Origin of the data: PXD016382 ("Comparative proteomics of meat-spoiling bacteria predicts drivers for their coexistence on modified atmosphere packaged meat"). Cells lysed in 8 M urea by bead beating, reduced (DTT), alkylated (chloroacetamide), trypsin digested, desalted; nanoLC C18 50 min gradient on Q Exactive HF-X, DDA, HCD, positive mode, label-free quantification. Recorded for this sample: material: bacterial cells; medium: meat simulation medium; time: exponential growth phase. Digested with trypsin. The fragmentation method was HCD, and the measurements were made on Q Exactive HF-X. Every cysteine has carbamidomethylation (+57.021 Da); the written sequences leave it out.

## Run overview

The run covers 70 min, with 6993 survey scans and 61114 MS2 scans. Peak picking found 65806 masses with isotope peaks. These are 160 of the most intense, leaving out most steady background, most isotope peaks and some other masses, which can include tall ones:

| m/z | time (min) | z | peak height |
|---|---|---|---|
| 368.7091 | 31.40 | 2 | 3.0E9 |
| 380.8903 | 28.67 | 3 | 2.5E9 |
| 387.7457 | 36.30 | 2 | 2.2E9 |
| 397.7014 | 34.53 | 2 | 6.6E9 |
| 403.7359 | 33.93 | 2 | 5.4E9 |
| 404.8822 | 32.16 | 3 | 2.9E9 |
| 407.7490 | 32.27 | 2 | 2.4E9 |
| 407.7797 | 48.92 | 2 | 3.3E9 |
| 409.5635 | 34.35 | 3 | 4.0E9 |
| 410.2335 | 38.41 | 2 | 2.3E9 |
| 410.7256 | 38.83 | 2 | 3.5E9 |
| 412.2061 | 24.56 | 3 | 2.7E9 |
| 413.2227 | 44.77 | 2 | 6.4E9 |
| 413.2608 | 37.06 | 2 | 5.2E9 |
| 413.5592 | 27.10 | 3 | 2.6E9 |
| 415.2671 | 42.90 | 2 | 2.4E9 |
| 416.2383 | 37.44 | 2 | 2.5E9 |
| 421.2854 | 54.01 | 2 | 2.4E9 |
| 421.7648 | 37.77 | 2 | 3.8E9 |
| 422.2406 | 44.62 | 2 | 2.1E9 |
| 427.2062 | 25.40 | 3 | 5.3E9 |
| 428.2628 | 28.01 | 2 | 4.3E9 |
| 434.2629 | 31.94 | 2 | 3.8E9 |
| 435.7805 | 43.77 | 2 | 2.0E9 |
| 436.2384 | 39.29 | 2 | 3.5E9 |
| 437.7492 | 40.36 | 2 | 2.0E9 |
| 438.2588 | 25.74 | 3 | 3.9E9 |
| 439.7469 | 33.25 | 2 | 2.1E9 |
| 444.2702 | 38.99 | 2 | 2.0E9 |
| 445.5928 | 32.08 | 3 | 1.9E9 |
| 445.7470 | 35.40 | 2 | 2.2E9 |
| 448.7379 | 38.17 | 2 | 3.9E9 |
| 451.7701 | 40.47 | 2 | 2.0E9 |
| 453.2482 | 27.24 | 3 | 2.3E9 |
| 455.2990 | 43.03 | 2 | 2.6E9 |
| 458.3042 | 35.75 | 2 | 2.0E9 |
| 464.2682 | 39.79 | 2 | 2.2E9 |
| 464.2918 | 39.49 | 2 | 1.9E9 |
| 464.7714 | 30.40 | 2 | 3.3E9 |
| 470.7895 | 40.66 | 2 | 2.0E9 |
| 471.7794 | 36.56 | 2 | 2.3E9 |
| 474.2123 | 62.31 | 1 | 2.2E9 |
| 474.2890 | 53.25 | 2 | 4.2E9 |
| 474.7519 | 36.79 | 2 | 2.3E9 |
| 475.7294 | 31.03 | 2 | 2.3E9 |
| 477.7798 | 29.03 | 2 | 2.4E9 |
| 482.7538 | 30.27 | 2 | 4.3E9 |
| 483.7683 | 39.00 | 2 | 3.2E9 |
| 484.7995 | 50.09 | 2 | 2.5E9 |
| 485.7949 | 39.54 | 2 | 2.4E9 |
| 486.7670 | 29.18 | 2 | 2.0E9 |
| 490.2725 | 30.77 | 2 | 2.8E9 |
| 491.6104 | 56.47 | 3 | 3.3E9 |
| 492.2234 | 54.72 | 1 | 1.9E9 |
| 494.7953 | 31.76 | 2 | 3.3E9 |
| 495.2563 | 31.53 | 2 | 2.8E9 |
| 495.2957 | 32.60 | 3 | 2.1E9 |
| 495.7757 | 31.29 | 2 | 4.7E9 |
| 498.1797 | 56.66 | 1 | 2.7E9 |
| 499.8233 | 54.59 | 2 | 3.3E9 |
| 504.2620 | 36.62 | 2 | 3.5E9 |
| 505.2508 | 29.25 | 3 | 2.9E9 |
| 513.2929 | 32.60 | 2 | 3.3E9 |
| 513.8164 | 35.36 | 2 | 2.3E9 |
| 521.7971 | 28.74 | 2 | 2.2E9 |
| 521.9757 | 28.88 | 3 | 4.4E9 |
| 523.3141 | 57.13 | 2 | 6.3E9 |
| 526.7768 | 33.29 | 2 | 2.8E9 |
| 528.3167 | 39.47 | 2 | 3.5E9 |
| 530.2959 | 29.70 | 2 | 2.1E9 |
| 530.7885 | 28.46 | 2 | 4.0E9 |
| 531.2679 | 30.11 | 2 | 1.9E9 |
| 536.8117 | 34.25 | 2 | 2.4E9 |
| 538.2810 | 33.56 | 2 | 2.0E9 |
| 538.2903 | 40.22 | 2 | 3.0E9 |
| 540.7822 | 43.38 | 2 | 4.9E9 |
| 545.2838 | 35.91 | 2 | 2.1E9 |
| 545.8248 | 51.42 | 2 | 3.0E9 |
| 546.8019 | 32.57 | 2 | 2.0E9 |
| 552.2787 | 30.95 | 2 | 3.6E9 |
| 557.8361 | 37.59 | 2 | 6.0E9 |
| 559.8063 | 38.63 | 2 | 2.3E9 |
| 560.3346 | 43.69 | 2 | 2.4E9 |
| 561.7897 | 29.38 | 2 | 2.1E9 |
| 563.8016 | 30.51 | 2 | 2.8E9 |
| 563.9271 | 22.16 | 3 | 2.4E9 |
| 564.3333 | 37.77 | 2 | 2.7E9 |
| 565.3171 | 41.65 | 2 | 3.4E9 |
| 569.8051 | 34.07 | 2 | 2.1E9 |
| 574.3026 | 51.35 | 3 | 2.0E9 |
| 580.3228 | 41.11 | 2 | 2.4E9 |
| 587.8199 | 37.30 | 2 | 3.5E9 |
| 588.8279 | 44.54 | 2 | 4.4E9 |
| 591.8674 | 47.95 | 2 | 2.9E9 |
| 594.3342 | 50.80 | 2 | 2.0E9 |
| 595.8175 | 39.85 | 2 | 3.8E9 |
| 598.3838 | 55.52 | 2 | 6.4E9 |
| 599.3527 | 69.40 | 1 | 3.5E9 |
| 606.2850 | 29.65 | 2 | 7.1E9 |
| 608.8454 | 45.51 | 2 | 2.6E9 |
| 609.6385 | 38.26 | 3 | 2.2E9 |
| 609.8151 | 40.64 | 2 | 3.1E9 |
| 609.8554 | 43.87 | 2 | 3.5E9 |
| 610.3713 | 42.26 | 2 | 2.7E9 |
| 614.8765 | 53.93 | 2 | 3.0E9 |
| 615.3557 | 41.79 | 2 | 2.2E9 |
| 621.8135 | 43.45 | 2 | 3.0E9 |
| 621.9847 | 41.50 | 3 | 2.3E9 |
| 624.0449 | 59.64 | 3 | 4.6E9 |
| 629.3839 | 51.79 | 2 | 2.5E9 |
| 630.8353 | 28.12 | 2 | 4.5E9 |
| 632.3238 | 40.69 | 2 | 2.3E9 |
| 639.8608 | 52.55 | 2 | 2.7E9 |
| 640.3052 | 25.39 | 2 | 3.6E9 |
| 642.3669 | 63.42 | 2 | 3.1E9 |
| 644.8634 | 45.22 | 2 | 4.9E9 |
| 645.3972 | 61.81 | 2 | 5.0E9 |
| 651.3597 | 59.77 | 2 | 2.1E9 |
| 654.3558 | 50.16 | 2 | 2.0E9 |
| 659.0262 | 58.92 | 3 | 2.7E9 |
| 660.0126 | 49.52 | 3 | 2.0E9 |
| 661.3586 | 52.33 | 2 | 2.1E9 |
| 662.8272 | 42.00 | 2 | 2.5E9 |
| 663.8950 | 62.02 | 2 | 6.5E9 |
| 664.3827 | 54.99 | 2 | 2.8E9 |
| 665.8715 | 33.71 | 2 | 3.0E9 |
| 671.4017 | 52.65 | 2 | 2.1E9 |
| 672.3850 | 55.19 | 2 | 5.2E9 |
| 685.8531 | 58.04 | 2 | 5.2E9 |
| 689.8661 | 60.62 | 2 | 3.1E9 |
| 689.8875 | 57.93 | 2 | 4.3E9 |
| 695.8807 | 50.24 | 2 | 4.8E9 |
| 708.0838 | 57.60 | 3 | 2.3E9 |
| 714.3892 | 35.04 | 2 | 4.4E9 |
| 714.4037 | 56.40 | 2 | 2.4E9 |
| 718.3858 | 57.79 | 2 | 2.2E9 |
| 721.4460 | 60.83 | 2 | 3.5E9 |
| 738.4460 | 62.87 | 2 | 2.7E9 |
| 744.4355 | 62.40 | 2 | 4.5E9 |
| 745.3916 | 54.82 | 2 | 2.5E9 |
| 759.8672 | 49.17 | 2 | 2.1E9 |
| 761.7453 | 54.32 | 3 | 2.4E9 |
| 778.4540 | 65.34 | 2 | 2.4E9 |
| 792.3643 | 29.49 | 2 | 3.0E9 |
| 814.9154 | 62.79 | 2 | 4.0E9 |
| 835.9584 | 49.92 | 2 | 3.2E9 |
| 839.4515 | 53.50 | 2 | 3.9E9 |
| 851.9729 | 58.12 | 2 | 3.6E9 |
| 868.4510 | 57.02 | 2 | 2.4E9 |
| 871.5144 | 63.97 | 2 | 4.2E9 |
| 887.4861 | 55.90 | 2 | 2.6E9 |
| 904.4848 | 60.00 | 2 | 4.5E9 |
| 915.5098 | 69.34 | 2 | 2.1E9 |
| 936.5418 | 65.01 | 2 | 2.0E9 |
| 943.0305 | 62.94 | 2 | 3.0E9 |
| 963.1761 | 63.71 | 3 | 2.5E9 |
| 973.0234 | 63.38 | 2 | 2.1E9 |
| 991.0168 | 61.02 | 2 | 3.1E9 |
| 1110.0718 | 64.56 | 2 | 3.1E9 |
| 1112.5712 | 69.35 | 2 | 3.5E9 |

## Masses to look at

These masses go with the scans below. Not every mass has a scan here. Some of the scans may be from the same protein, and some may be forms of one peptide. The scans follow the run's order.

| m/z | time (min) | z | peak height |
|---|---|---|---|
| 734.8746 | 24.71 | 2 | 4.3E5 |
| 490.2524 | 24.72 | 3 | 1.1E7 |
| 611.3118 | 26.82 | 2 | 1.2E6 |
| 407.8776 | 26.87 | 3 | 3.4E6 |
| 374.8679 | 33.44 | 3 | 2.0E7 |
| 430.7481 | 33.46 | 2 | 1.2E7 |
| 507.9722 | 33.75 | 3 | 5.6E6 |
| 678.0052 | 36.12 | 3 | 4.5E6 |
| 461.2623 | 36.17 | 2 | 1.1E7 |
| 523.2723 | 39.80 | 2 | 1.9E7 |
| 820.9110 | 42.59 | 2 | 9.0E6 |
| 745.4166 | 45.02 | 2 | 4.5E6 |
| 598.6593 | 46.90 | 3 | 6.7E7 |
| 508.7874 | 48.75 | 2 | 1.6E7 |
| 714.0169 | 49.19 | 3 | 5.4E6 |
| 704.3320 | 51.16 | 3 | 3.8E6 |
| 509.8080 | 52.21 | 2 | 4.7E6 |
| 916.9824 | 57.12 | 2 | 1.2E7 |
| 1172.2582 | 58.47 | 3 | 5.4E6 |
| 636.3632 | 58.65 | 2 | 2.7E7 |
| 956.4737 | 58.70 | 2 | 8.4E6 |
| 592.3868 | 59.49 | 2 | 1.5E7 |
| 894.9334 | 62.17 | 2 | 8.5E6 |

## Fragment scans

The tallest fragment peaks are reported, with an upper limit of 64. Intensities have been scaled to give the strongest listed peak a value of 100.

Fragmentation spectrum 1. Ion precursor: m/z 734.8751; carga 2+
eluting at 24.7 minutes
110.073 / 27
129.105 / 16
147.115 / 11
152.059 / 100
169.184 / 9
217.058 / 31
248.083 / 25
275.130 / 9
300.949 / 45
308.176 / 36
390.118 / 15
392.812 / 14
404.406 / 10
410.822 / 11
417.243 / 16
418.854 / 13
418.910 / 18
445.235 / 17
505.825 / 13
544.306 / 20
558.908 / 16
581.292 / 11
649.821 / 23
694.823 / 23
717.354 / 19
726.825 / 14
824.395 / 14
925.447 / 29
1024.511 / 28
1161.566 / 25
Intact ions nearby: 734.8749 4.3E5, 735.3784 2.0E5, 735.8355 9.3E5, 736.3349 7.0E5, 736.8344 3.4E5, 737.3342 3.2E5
ID: GIHHVTAMTSSAEK (good, 90%)
Peak labels: immonium H 110.07, y1-18 129.11, y1 147.12, b3 308.18, a4 417.24, b4 445.24, b5 544.31, y11^2 581.29, y12^2 649.82, y8 824.40, y9 925.45, y10 1024.51, y11 1161.57

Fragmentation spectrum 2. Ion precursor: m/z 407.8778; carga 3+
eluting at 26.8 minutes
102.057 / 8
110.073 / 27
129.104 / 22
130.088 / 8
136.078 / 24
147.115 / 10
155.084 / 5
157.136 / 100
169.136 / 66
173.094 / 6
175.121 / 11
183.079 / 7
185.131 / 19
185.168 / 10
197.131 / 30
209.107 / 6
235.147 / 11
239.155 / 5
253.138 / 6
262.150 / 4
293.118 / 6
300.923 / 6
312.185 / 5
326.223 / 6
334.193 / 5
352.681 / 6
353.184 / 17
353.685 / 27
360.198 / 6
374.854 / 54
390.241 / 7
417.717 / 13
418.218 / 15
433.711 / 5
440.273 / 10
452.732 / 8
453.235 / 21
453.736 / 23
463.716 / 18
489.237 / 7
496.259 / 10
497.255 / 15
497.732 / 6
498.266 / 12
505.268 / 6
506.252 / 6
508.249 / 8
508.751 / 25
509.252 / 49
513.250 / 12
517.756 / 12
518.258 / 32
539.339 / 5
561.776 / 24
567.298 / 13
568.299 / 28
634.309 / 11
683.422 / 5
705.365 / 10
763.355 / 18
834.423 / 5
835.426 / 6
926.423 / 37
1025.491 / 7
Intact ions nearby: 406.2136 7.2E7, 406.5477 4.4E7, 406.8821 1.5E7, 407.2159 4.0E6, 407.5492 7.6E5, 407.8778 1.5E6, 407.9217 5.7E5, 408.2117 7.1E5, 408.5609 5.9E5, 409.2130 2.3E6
ID: VPVYEEDKDK (firm, 99%)
Peak labels: immonium E 102.06, y1-18 129.10, y1-17 130.09, immonium Y 136.08, y1 147.12, a2 169.14, b2 197.13, y4^2 253.14, internal PVY 360.20, y9^3 374.85, y3 390.24, y7^2 463.72, internal PVYE 489.24, y4 505.27, y8^2 513.25, y9^2 561.78, y5 634.31, y6 763.36, y7 926.42, y8 1025.49

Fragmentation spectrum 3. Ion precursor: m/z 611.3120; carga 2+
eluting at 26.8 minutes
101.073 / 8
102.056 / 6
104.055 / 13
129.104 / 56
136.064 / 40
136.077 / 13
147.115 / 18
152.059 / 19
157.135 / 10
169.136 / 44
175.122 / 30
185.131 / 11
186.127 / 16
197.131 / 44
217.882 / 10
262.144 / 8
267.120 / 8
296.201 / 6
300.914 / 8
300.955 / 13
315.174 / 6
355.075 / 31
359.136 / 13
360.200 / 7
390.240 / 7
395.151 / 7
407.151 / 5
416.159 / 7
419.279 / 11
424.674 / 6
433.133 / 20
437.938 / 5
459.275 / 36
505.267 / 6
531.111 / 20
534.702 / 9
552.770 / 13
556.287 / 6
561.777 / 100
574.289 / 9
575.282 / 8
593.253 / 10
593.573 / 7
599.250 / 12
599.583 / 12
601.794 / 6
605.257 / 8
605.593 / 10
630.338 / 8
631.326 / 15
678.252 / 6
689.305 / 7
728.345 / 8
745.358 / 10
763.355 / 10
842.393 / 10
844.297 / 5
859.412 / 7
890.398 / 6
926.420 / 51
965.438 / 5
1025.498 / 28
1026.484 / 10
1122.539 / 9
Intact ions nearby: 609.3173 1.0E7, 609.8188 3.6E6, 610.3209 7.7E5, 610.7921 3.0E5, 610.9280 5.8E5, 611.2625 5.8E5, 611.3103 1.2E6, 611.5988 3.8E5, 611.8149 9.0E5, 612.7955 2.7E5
The same neutral mass as scan 2, at another charge and at about the same time. The peaks in common include that scan's b2, y1, y3, y4, y6, y7, y8 and y9^2.
ID: VPVYEEDKDK (firm, 99%)
Peak labels: immonium E 102.06, y1-18 129.10, immonium Y 136.08, y1 147.12, a2 169.14, b2 197.13, y2 262.14, b3 296.20, y3 390.24, y4 505.27, y9-18^2 552.77, y9^2 561.78, y6 763.36, y7 926.42, y8 1025.50, y9 1122.54

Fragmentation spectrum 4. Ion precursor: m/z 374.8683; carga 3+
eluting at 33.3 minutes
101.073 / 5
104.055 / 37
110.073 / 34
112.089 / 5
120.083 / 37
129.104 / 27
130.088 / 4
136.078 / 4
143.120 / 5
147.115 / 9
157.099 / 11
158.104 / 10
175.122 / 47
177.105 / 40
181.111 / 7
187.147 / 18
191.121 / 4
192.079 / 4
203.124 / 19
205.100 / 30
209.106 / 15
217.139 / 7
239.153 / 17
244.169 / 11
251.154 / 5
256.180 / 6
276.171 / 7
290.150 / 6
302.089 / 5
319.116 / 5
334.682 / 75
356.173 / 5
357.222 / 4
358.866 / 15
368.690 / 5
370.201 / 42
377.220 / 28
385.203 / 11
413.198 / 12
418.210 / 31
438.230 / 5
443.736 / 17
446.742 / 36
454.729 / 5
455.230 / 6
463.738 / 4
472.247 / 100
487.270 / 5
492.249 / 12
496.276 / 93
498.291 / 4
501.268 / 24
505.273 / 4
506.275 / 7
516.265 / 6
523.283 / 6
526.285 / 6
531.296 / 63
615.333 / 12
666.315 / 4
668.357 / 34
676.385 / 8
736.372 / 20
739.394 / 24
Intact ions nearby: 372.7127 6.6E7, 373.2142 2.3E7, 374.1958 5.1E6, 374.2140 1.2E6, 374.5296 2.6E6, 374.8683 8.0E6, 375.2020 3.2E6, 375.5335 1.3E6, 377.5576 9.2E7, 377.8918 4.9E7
ID: MVRPFDTTR (firm, 99%)
Peak labels: immonium M 104.06, immonium R-17 112.09, immonium F 120.08, y1 175.12, a2 203.12, y2 276.17, y6^2 368.69, y3 377.22, y7-17^2 438.23, y7^2 446.74, y8-18^2 487.27, y4 492.25, y8^2 496.28, internal RPFD 516.27, y6 736.37

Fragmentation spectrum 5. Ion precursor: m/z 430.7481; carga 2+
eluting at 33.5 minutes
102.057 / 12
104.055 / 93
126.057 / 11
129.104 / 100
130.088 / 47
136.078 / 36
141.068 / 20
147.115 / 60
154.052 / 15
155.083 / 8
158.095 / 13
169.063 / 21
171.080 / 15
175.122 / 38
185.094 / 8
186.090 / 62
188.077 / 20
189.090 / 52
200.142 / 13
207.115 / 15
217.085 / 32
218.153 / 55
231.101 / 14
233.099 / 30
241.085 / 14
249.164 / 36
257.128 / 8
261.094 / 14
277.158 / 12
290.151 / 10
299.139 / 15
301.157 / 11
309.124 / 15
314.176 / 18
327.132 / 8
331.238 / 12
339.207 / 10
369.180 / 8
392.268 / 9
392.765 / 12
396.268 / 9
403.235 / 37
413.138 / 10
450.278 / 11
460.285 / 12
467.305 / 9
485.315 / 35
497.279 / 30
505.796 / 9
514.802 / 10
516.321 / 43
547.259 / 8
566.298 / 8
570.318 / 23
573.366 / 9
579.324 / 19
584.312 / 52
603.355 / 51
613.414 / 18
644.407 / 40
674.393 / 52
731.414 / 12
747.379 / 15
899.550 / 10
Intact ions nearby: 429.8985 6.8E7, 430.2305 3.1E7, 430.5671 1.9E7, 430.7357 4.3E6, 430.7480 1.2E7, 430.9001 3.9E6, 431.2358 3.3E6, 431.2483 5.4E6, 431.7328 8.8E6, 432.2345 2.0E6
ID: SEAIEIAK (firm, 99%)
Peak labels: immonium E 102.06, y1-18 129.10, y1-17 130.09, y1 147.12, a2 189.09, y2-18 200.14, b2 217.09, y2 218.15, internal EAI 314.18, y3 331.24, y4 460.29, y5 573.37, y6 644.41
Further peaks fit a co-eluting peptide: ANASILDR (2+, m/z 430.24): y1 175.12, b2 186.09, b3 257.13, y2 290.15, y3 403.24, y4 516.32, y5 603.36, y6 674.39

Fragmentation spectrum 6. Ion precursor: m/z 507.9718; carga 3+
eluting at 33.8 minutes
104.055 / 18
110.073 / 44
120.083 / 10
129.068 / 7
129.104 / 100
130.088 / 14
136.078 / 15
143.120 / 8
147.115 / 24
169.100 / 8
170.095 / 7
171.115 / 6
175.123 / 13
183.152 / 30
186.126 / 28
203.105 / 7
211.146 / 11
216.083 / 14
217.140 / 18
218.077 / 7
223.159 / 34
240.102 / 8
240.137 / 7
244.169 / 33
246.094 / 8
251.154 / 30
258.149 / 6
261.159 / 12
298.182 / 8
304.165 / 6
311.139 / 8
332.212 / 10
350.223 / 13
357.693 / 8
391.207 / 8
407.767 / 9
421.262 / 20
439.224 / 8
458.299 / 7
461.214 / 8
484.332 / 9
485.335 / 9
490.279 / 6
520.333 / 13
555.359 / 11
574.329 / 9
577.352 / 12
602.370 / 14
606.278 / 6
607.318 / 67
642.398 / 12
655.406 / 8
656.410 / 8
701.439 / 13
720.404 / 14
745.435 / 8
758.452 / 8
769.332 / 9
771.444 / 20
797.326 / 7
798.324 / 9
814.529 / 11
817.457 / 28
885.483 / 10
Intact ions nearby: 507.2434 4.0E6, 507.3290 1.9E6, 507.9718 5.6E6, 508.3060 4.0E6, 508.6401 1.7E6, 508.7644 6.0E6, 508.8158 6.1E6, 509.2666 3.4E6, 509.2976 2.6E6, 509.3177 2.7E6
ID: HIVAVGKPIPAYEK (firm, 99%)
Peak labels: immonium H 110.07, y1-18 129.10, y1-17 130.09, immonium Y 136.08, y1 147.12, a2 223.16, b2 251.15, y2-18 258.15, y5^2 304.17, b3-18 332.21, b3 350.22, b4 421.26, y3 439.22, b9^2 458.30, b5 520.33, b6 577.35, y5 607.32, y6 720.40, y7 817.46

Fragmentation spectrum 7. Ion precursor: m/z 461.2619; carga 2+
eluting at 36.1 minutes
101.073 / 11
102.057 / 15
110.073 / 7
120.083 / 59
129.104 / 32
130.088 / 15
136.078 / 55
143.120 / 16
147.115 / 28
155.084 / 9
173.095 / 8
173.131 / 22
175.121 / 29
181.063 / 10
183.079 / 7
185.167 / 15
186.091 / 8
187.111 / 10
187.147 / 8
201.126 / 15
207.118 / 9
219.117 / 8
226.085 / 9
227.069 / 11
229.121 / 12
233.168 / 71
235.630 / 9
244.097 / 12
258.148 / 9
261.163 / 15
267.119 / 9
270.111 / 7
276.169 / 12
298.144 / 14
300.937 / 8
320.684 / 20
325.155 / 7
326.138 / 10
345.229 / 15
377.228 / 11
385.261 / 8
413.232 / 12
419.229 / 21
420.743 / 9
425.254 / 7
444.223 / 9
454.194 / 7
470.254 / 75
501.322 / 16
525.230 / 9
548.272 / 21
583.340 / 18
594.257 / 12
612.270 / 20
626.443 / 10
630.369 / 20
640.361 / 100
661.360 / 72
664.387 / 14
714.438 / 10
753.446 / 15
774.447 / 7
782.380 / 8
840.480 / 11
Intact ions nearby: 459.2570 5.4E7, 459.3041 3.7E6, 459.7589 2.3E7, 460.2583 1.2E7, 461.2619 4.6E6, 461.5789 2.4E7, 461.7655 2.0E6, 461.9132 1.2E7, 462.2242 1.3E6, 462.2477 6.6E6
ID: FIIESGQK (firm, 99%)
Peak labels: immonium Q 101.07, immonium E 102.06, immonium F 120.08, y1-18 129.10, y1-17 130.09, y1 147.12, a2 233.17, y2-17 258.15, b2 261.16, y4 419.23, y5 548.27, y6 661.36, y7 774.45
Further peaks fit a co-eluting peptide: QDVEASIGIGHTR (3+, m/z 461.58): y1 175.12, b2 244.10, y2 276.17, y3 413.23, y4 470.25, y5 583.34, y6 640.36, y7 753.45, y8 840.48

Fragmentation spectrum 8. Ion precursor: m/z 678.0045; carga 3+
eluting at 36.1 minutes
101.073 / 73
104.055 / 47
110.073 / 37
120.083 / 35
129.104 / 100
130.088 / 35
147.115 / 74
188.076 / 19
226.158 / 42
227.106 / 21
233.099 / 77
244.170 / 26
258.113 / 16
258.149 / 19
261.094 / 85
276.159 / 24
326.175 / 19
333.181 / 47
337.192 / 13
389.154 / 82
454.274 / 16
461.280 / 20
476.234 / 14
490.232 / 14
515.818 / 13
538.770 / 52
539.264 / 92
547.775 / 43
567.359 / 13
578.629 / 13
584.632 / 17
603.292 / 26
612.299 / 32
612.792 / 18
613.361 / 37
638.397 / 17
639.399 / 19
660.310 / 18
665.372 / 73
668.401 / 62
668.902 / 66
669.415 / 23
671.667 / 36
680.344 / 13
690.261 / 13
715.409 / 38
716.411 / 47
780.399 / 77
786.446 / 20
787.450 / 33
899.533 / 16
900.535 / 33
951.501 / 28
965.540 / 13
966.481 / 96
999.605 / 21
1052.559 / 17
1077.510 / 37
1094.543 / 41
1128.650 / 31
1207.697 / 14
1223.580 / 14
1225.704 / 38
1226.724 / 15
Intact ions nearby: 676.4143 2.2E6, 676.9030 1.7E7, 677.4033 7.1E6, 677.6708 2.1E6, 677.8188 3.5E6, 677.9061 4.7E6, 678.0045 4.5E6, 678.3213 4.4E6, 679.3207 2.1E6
ID: FDQHNVTHTGLTSQFGNK via the M+1 peak (tentative, 45%)
Peak labels: immonium H 110.07, immonium F 120.08, y1-17 130.09, y1 147.12, b8^2 490.23, p-18^3 671.67, y6 680.34, y9 951.50

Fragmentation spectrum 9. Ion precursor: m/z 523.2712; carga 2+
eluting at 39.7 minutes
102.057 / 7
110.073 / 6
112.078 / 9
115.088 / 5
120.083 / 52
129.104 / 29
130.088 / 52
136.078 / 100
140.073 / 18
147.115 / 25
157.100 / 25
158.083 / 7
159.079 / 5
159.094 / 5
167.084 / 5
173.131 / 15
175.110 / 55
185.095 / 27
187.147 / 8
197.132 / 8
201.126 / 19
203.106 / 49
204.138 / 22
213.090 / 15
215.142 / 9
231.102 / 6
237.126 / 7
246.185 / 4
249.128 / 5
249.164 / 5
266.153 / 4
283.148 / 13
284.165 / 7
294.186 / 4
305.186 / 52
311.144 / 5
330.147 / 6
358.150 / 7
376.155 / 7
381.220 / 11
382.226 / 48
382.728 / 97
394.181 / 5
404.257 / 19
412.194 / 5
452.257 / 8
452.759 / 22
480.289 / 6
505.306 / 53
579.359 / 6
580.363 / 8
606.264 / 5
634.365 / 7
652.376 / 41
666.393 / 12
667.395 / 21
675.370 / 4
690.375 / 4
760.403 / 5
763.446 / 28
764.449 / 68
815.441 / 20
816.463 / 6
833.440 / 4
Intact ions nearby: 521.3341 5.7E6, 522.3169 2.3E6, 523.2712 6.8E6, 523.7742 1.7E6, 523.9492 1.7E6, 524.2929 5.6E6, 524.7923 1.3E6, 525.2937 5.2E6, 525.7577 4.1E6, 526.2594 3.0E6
ID: ETYFTVTGK (firm, 99%)
Peak labels: a1 102.06, immonium F 120.08, y1-18 129.10, y1-17 130.09, immonium Y 136.08, y1 147.12, internal TG 159.08, internal TV-28 173.13, internal TV 201.13, a2 203.11, y2 204.14, b2-18 213.09, b2 231.10, internal FT 249.13, internal YF-28 283.15, y3 305.19, internal YF 311.14, b3-18 376.16, internal TYF-18 394.18, y4 404.26, internal TYF 412.19, y5 505.31, y6-18 634.37, y6 652.38, y7 815.44

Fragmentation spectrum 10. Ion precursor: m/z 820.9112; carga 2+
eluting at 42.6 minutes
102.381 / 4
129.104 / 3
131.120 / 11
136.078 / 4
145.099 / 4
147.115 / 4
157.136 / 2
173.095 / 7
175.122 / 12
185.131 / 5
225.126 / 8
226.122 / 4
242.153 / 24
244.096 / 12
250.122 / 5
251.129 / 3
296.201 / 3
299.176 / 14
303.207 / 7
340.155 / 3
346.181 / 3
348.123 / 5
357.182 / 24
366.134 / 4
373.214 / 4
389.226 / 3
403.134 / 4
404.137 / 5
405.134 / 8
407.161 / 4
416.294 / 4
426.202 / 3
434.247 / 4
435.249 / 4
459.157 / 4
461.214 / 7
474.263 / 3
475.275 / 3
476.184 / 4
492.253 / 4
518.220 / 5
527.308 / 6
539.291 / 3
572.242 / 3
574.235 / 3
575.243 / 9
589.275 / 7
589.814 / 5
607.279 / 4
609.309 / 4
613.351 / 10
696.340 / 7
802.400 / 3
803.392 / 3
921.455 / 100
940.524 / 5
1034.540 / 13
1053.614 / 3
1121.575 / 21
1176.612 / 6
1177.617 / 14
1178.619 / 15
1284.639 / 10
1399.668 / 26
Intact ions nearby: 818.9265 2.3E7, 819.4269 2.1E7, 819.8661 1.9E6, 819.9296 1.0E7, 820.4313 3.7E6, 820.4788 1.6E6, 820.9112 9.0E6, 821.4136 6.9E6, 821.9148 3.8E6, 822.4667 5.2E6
ID: IQDYSLPQSGYVDR (firm, 99%)
Peak labels: immonium Y 136.08, y1 175.12, b2-17 225.13, internal PQ 226.12, b2 242.15, internal QD 244.10, b3-17 340.16, internal DYS-18 348.12, b3 357.18, internal DYS 366.13, internal QDY 407.16, b5-18 589.28, b5 607.28, y5 609.31, y6 696.34, y8 921.46, y9 1034.54, y10 1121.58, y11 1284.64, y12 1399.67

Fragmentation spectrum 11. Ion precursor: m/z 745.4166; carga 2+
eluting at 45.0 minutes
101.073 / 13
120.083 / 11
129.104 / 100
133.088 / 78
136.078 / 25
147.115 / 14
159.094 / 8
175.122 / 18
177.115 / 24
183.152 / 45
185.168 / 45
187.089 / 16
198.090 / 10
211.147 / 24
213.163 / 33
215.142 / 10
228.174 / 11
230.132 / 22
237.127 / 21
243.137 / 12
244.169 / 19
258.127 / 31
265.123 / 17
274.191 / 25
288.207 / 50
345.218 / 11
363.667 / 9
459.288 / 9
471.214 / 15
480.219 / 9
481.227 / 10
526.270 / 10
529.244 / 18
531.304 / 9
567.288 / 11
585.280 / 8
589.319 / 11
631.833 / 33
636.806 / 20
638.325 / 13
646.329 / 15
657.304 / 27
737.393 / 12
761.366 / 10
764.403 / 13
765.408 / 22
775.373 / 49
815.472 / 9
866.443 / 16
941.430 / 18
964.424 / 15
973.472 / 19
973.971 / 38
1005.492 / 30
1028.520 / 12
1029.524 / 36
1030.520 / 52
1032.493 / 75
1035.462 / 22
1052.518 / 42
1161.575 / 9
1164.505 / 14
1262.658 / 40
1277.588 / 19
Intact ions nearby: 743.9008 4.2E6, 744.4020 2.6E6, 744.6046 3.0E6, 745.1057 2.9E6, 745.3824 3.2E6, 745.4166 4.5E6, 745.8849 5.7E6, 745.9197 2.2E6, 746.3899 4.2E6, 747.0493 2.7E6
ID: KVPIWEVAYQEK (firm, 99%)
Peak labels: immonium Q 101.07, y1-18 129.10, immonium Y 136.08, y1 147.12, immonium W 159.09, b2-17 211.15, b2 228.17, y4 567.29, y10^2 631.83, y5 638.33, y6 737.39, y7 866.44, y8 1052.52, y10 1262.66

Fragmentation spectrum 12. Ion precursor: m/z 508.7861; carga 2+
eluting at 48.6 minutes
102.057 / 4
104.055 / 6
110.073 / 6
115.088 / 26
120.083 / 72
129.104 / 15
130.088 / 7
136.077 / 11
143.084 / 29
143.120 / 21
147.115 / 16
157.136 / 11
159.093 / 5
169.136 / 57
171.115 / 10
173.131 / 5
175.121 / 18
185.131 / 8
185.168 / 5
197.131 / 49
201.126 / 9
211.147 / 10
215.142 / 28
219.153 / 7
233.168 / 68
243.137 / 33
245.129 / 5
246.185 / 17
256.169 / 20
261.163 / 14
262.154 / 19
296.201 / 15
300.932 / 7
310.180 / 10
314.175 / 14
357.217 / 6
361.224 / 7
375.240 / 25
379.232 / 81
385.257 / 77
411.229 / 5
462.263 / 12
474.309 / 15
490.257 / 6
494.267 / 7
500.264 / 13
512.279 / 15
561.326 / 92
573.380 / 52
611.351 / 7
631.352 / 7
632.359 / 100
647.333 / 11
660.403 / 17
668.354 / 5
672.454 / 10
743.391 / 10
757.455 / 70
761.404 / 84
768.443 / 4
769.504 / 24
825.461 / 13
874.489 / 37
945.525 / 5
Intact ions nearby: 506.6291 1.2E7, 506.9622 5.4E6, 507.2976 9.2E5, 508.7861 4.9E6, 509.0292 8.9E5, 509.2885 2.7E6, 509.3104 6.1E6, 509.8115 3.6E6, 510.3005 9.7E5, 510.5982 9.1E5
ID: AALEAWISR (firm, 99%)
Peak labels: immonium E 102.06, a2 115.09, b2 143.08, immonium W 159.09, y1 175.12, y2-17 245.13, b3 256.17, y2 262.15, internal ALE 314.18, y3 375.24, y4 561.33, y5 632.36, y6-18 743.39, y6 761.40, y7 874.49, y8 945.53

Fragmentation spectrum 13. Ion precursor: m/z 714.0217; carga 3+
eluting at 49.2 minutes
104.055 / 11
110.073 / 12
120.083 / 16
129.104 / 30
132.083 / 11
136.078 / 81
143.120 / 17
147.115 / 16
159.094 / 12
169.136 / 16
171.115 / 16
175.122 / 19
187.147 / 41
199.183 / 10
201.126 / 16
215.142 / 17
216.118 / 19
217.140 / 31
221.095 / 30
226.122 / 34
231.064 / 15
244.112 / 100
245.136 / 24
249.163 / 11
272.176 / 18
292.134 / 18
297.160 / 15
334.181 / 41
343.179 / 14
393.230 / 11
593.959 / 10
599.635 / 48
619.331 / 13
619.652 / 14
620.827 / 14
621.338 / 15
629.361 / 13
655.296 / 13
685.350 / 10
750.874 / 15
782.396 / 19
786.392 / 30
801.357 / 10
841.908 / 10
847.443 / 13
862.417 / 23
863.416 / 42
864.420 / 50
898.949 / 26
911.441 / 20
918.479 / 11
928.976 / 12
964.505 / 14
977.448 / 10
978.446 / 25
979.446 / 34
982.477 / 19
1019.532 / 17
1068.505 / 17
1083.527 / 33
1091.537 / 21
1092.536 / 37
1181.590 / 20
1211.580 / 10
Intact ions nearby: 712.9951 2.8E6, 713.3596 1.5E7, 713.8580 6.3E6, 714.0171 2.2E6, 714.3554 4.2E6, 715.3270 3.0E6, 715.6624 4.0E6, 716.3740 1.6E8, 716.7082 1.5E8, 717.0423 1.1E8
ID: DDLPQAMEGFGNVHHVAFR (good, 90%)
Peak labels: immonium M 104.06, immonium H 110.07, immonium F 120.08, y1 175.12, b2 231.06, y3 393.23, y16^3 599.64, y11^2 620.83, y5 629.36, y12^2 685.35, y13^2 750.87, y14^2 786.39, y15-17^2 841.91, y16^2 898.95, y9-17 1019.53

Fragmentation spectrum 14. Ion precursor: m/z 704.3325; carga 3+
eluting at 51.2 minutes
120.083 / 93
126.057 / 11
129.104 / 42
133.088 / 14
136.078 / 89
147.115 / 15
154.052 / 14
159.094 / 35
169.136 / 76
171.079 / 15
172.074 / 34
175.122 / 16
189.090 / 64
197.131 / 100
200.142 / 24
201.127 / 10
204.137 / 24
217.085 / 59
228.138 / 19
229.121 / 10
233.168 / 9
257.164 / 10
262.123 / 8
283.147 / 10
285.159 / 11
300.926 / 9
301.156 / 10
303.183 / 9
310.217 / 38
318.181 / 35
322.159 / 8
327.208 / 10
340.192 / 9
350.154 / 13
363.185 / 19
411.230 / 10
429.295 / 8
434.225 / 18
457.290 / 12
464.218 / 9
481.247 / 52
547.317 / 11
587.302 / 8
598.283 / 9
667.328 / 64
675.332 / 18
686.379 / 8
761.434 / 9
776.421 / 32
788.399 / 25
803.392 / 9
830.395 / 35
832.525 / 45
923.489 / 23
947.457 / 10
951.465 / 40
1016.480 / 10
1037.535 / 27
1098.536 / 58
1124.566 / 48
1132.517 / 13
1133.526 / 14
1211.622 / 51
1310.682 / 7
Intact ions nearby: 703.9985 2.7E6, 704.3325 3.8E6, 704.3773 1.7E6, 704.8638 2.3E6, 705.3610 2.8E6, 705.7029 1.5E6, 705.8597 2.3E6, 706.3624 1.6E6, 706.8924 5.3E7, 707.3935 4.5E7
ID: SETDLKEVDDFYWYNGK via the M+2 peak (firm, 99%)
Peak labels: immonium F 120.08, y1-18 129.10, immonium Y 136.08, y1 147.12, immonium W 159.09, a2 189.09, y2 204.14, b2 217.09, y3-17 301.16, y3 318.18, y4-17 464.22, y4 481.25, y5 667.33, b7 803.39, y6 830.40, b10 1132.52, b10 13C 1133.53

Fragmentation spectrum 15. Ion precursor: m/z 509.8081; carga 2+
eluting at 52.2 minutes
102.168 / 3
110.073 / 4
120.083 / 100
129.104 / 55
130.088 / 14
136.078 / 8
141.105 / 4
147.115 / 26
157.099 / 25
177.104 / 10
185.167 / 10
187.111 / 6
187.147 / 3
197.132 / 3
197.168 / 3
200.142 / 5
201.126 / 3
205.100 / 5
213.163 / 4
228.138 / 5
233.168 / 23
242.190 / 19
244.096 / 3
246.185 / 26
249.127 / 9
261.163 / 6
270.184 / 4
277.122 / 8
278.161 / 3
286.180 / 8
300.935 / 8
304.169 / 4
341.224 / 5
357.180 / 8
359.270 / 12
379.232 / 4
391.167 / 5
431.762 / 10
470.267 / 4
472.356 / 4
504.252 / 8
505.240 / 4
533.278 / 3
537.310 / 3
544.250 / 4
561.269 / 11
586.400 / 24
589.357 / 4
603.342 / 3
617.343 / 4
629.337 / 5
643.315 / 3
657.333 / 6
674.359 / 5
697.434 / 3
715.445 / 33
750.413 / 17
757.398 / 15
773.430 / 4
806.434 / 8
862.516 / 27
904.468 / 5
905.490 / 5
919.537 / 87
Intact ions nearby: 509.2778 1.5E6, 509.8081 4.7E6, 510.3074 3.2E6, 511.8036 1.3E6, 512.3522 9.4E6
ID: VGFENLIVK (firm, 99%)
Peak labels: immonium F 120.08, a2 129.10, y1-17 130.09, y1 147.12, b2 157.10, internal GF-28 177.10, internal IV-28 185.17, internal NL-28 200.14, internal GF 205.10, internal IV 213.16, internal NL 228.14, internal EN 244.10, y2 246.19, internal FE-28 249.13, internal FE 277.12, b3 304.17, internal NLI 341.22, internal ENL 357.18, y3 359.27, internal FEN 391.17, y7^2 431.76, internal ENLI 470.27, y4 472.36, internal FENL 504.25, y5 586.40, b6-17 643.32, y6-18 697.43, y6 715.45, b7 773.43, y7 862.52, y8 919.54

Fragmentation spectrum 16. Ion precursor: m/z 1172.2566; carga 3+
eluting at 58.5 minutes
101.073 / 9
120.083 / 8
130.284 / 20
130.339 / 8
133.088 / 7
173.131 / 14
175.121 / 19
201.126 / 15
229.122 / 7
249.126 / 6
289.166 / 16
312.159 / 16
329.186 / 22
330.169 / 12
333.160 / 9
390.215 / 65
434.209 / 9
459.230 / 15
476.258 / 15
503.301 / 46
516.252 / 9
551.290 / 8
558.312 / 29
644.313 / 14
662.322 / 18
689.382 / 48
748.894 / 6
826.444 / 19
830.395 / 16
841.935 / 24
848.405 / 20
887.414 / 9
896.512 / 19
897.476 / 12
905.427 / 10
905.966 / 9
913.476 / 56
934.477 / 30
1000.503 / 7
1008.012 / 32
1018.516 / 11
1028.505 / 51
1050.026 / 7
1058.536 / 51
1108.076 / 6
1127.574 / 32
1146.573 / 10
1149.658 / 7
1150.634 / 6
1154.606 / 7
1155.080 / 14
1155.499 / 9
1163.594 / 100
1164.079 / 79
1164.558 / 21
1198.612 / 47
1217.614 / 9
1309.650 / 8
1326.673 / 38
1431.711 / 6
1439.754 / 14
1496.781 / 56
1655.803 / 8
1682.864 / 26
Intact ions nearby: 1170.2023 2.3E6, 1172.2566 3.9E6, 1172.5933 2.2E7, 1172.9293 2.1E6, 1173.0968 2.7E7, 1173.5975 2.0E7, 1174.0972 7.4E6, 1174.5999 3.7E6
ID: SIQFVDFDGQQYQLISDEHNPGVPAGIPWQK via the M+1 peak (tentative, 50%)
Peak labels: immonium Q 101.07, immonium F 120.08, a2 173.13, b2 201.13, b3-17 312.16, b3 329.19, b4-17 459.23, b4 476.26, y4 558.31, y8 896.51, y11 1149.66

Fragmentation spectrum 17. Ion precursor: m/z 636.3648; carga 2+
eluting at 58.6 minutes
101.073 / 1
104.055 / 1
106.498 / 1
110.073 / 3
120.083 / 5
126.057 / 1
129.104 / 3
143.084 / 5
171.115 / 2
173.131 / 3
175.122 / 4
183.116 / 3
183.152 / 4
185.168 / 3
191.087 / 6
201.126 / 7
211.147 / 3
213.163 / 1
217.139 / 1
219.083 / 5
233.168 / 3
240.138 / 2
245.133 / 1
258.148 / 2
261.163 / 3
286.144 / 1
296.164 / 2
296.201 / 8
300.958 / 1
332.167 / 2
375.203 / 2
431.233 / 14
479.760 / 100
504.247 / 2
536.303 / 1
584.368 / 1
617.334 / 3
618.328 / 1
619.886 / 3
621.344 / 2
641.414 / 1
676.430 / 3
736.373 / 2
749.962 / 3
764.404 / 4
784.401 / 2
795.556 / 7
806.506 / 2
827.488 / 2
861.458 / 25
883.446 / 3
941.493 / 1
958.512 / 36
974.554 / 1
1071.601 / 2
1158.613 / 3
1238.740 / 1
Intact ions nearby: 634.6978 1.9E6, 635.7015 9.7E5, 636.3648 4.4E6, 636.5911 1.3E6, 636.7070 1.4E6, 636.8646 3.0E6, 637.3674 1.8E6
ID: LSLPPFLEAER (firm, 99%)
Peak labels: immonium F 120.08, a2 173.13, y1 175.12, b2-18 183.12, internal LP-28 183.15, b2 201.13, internal LP 211.15, internal PF-28 217.14, internal FL-28 233.17, internal PF 245.13, internal FL 261.16, b3-18 296.20, y3 375.20, y7^2 431.23, y8^2 479.76, y4 504.25, y9^2 536.30, y5 617.33, y6 764.40, y7 861.46, y8-17 941.49, y8 958.51, y9 1071.60

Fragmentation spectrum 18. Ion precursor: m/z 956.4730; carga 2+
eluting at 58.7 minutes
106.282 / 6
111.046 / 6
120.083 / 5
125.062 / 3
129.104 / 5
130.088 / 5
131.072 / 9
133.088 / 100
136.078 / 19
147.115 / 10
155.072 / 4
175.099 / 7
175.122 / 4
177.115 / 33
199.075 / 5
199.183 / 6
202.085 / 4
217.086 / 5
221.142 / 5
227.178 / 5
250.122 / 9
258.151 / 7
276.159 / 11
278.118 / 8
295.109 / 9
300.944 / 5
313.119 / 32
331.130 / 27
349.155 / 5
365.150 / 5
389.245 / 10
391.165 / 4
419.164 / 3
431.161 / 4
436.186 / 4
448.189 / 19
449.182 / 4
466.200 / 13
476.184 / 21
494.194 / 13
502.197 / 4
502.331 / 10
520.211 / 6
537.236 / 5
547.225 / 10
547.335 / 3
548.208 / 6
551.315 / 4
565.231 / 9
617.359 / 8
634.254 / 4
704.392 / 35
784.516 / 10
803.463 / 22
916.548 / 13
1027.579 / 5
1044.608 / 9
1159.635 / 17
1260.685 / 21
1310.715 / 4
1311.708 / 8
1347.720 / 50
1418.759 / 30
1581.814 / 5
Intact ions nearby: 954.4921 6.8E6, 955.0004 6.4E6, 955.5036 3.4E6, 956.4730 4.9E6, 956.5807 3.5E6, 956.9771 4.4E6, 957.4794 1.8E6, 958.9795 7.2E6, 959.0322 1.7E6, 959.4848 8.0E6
ID: ESNYASTDQLVSDLLEK (firm, 99%)
Peak labels: y1-18 129.10, y1-17 130.09, immonium Y 136.08, y1 147.12, b2-18 199.08, internal LL-28 199.18, internal SN 202.09, b2 217.09, internal LL 227.18, internal NY-28 250.12, y2-18 258.15, y2 276.16, internal NY 278.12, b3-18 313.12, b3 331.13, internal NYA 349.16, internal SNY 365.15, y3 389.25, internal SNYA 436.19, a4 466.20, b4-18 476.18, b4 494.19, y4 502.33, a5 537.24, b5-18 547.23, b5-17 548.21, b5 565.23, y5 617.36, b6-18 634.25, y6 704.39, y7 803.46, y8 916.55, y9-17 1027.58, y9 1044.61, y10 1159.64, y11 1260.69, y12 1347.72, y13 1418.76, y14 1581.81

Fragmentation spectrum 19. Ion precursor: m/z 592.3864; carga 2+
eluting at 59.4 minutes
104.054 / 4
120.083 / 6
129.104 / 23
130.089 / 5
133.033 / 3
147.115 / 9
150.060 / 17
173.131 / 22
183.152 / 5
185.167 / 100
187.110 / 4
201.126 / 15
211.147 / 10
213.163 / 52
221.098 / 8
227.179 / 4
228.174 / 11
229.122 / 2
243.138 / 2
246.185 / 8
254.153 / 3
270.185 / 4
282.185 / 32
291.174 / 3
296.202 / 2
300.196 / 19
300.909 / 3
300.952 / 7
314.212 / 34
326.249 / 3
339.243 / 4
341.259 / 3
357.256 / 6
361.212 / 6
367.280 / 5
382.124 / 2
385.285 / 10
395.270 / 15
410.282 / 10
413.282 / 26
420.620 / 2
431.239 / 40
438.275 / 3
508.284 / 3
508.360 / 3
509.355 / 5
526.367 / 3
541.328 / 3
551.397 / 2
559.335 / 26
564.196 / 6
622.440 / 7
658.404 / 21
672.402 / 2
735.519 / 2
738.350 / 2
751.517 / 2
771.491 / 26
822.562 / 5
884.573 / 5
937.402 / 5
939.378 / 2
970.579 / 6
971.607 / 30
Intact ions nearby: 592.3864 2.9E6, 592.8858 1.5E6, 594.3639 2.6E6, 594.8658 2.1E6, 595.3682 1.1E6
ID: LVSILVKPLAM (firm, 99%)
Peak labels: immonium M 104.05, y1 150.06, internal SI-28 173.13, internal PL-28 183.15, a2 185.17, internal VS 187.11, internal SI 201.13, internal PL 211.15, b2 213.16, y2 221.10, internal IL 227.18, internal VK 228.17, b3-18 282.19, internal SIL-18 296.20, b3 300.20, internal SIL 314.21, internal ILV 326.25, internal KPL 339.24, internal LVK 341.26, a4 385.29, b4-18 395.27, internal KPLA 410.28, b4 413.28, y4 431.24, b5-18 508.36, b5 526.37, y5 559.34, y6 658.40, b7-18 735.52, y7 771.49, y8 884.57, y9 971.61

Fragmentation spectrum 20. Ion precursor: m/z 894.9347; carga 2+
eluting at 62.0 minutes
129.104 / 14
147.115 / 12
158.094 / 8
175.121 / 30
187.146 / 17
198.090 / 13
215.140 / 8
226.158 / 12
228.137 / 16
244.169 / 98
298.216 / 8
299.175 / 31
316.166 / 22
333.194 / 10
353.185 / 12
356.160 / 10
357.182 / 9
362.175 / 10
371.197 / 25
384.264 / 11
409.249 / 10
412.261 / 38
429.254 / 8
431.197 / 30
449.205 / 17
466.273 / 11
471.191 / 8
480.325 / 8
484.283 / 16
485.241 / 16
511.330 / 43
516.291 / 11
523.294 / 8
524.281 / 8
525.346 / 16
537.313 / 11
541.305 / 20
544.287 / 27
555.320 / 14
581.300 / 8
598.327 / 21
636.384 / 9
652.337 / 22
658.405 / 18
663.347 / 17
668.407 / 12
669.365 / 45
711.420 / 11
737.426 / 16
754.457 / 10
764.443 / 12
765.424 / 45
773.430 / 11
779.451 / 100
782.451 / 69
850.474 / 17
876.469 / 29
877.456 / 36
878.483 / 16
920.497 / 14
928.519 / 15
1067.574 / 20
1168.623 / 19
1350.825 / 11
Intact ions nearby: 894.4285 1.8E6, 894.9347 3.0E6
ID: GSAGTDMTFFDFPGIPK via the M+1 peak (firm, 99%)
Peak labels: y1-18 129.10, y1 147.12, b3-18 198.09, y2-18 226.16, y2 244.17, b5-18 356.16, b6-18 471.19, y5 511.33, y6 658.41, y7 773.43, y8 920.50, y9 1067.57, y10 1168.62

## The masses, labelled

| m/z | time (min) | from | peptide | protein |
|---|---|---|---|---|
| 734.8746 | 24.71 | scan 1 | GIHHVTAMTSSAEK | Ring-cleaving dioxygenase (A0AAW8RAF0) |
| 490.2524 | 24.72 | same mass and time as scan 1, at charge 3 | GIHHVTAMTSSAEK | Ring-cleaving dioxygenase (A0AAW8RAF0) |
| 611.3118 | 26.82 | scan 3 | VPVYEEDKDK | HlyC/CorC family transporter (A0A2R7ZZD7) |
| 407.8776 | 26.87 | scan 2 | VPVYEEDKDK | HlyC/CorC family transporter (A0A2R7ZZD7) |
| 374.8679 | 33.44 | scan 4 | MVRPFDTTR | Ring-cleaving dioxygenase (A0AAW8RAF0) |
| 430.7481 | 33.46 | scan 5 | SEAIEIAK | Cell wall elongation regulator TseB-like domain-containing protein (A0A2R8A120) |
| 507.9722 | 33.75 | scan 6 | HIVAVGKPIPAYEK | N-acetyltransferase domain-containing protein (A0A7Z8CX81) |
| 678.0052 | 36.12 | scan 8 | FDQHNVTHTGLTSQFGNK via the M+1 peak (only a guess) | Ring-cleaving dioxygenase (A0AAW8RAF0), if the peptide is right |
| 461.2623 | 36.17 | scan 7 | FIIESGQK | HlyC/CorC family transporter (A0A2R7ZZD7) |
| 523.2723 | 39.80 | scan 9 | ETYFTVTGK | Cell wall elongation regulator TseB-like domain-containing protein (A0A2R8A120) |
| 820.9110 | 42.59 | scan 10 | IQDYSLPQSGYVDR | Ring-cleaving dioxygenase (A0AAW8RAF0) |
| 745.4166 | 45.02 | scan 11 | KVPIWEVAYQEK | Cell wall elongation regulator TseB-like domain-containing protein (A0A2R8A120) |
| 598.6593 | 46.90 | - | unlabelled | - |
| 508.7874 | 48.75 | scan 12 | AALEAWISR | Ring-cleaving dioxygenase (A0AAW8RAF0) |
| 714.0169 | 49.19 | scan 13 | DDLPQAMEGFGNVHHVAFR | Ring-cleaving dioxygenase (A0AAW8RAF0) |
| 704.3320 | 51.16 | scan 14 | SETDLKEVDDFYWYNGK via the M+2 peak | Cell wall elongation regulator TseB-like domain-containing protein (A0A2R8A120) |
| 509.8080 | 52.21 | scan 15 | VGFENLIVK | HlyC/CorC family transporter (A0A2R7ZZD7) |
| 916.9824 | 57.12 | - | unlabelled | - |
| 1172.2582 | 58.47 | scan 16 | SIQFVDFDGQQYQLISDEHNPGVPAGIPWQK via the M+1 peak (only a guess) | Ring-cleaving dioxygenase (A0AAW8RAF0), if the peptide is right |
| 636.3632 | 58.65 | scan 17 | LSLPPFLEAER | Ring-cleaving dioxygenase (A0AAW8RAF0) |
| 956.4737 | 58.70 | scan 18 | ESNYASTDQLVSDLLEK | N-acetyltransferase domain-containing protein (A0A7Z8CX81) |
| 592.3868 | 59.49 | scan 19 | LVSILVKPLAM | HlyC/CorC family transporter (A0A2R7ZZD7) |
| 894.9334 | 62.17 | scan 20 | GSAGTDMTFFDFPGIPK via the M+1 peak | Ring-cleaving dioxygenase (A0AAW8RAF0) |

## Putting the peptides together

- Scans 1, 4, 10, 12, 13, 17 and 20: 7 peptides of Ring-cleaving dioxygenase (MX635_10065, A0AAW8RAF0). These scans cover residues 6-19, 54-70, 210-228, 233-255, 293-303 and 309-317 of its 319 residues. Scans 8 and 16 may belong here too.
- Scans 2, 3, 7, 15 and 19: 4 peptides of HlyC/CorC family transporter (CKN69_08070, A0A2R7ZZD7). These scans cover residues 189-196, 253-262, 279-287 and 426-436 of its 436 residues.
- Scans 5, 9, 11 and 14: 4 peptides of Cell wall elongation regulator TseB-like domain-containing protein (CKN69_10400, A0A2R8A120). These scans cover residues 36-69 and 124-135 of its 158 residues.
- Scans 6 and 18: 2 peptides of N-acetyltransferase domain-containing protein (CKN69_12025, A0A7Z8CX81). These scans cover residues 5-35 of its 141 residues.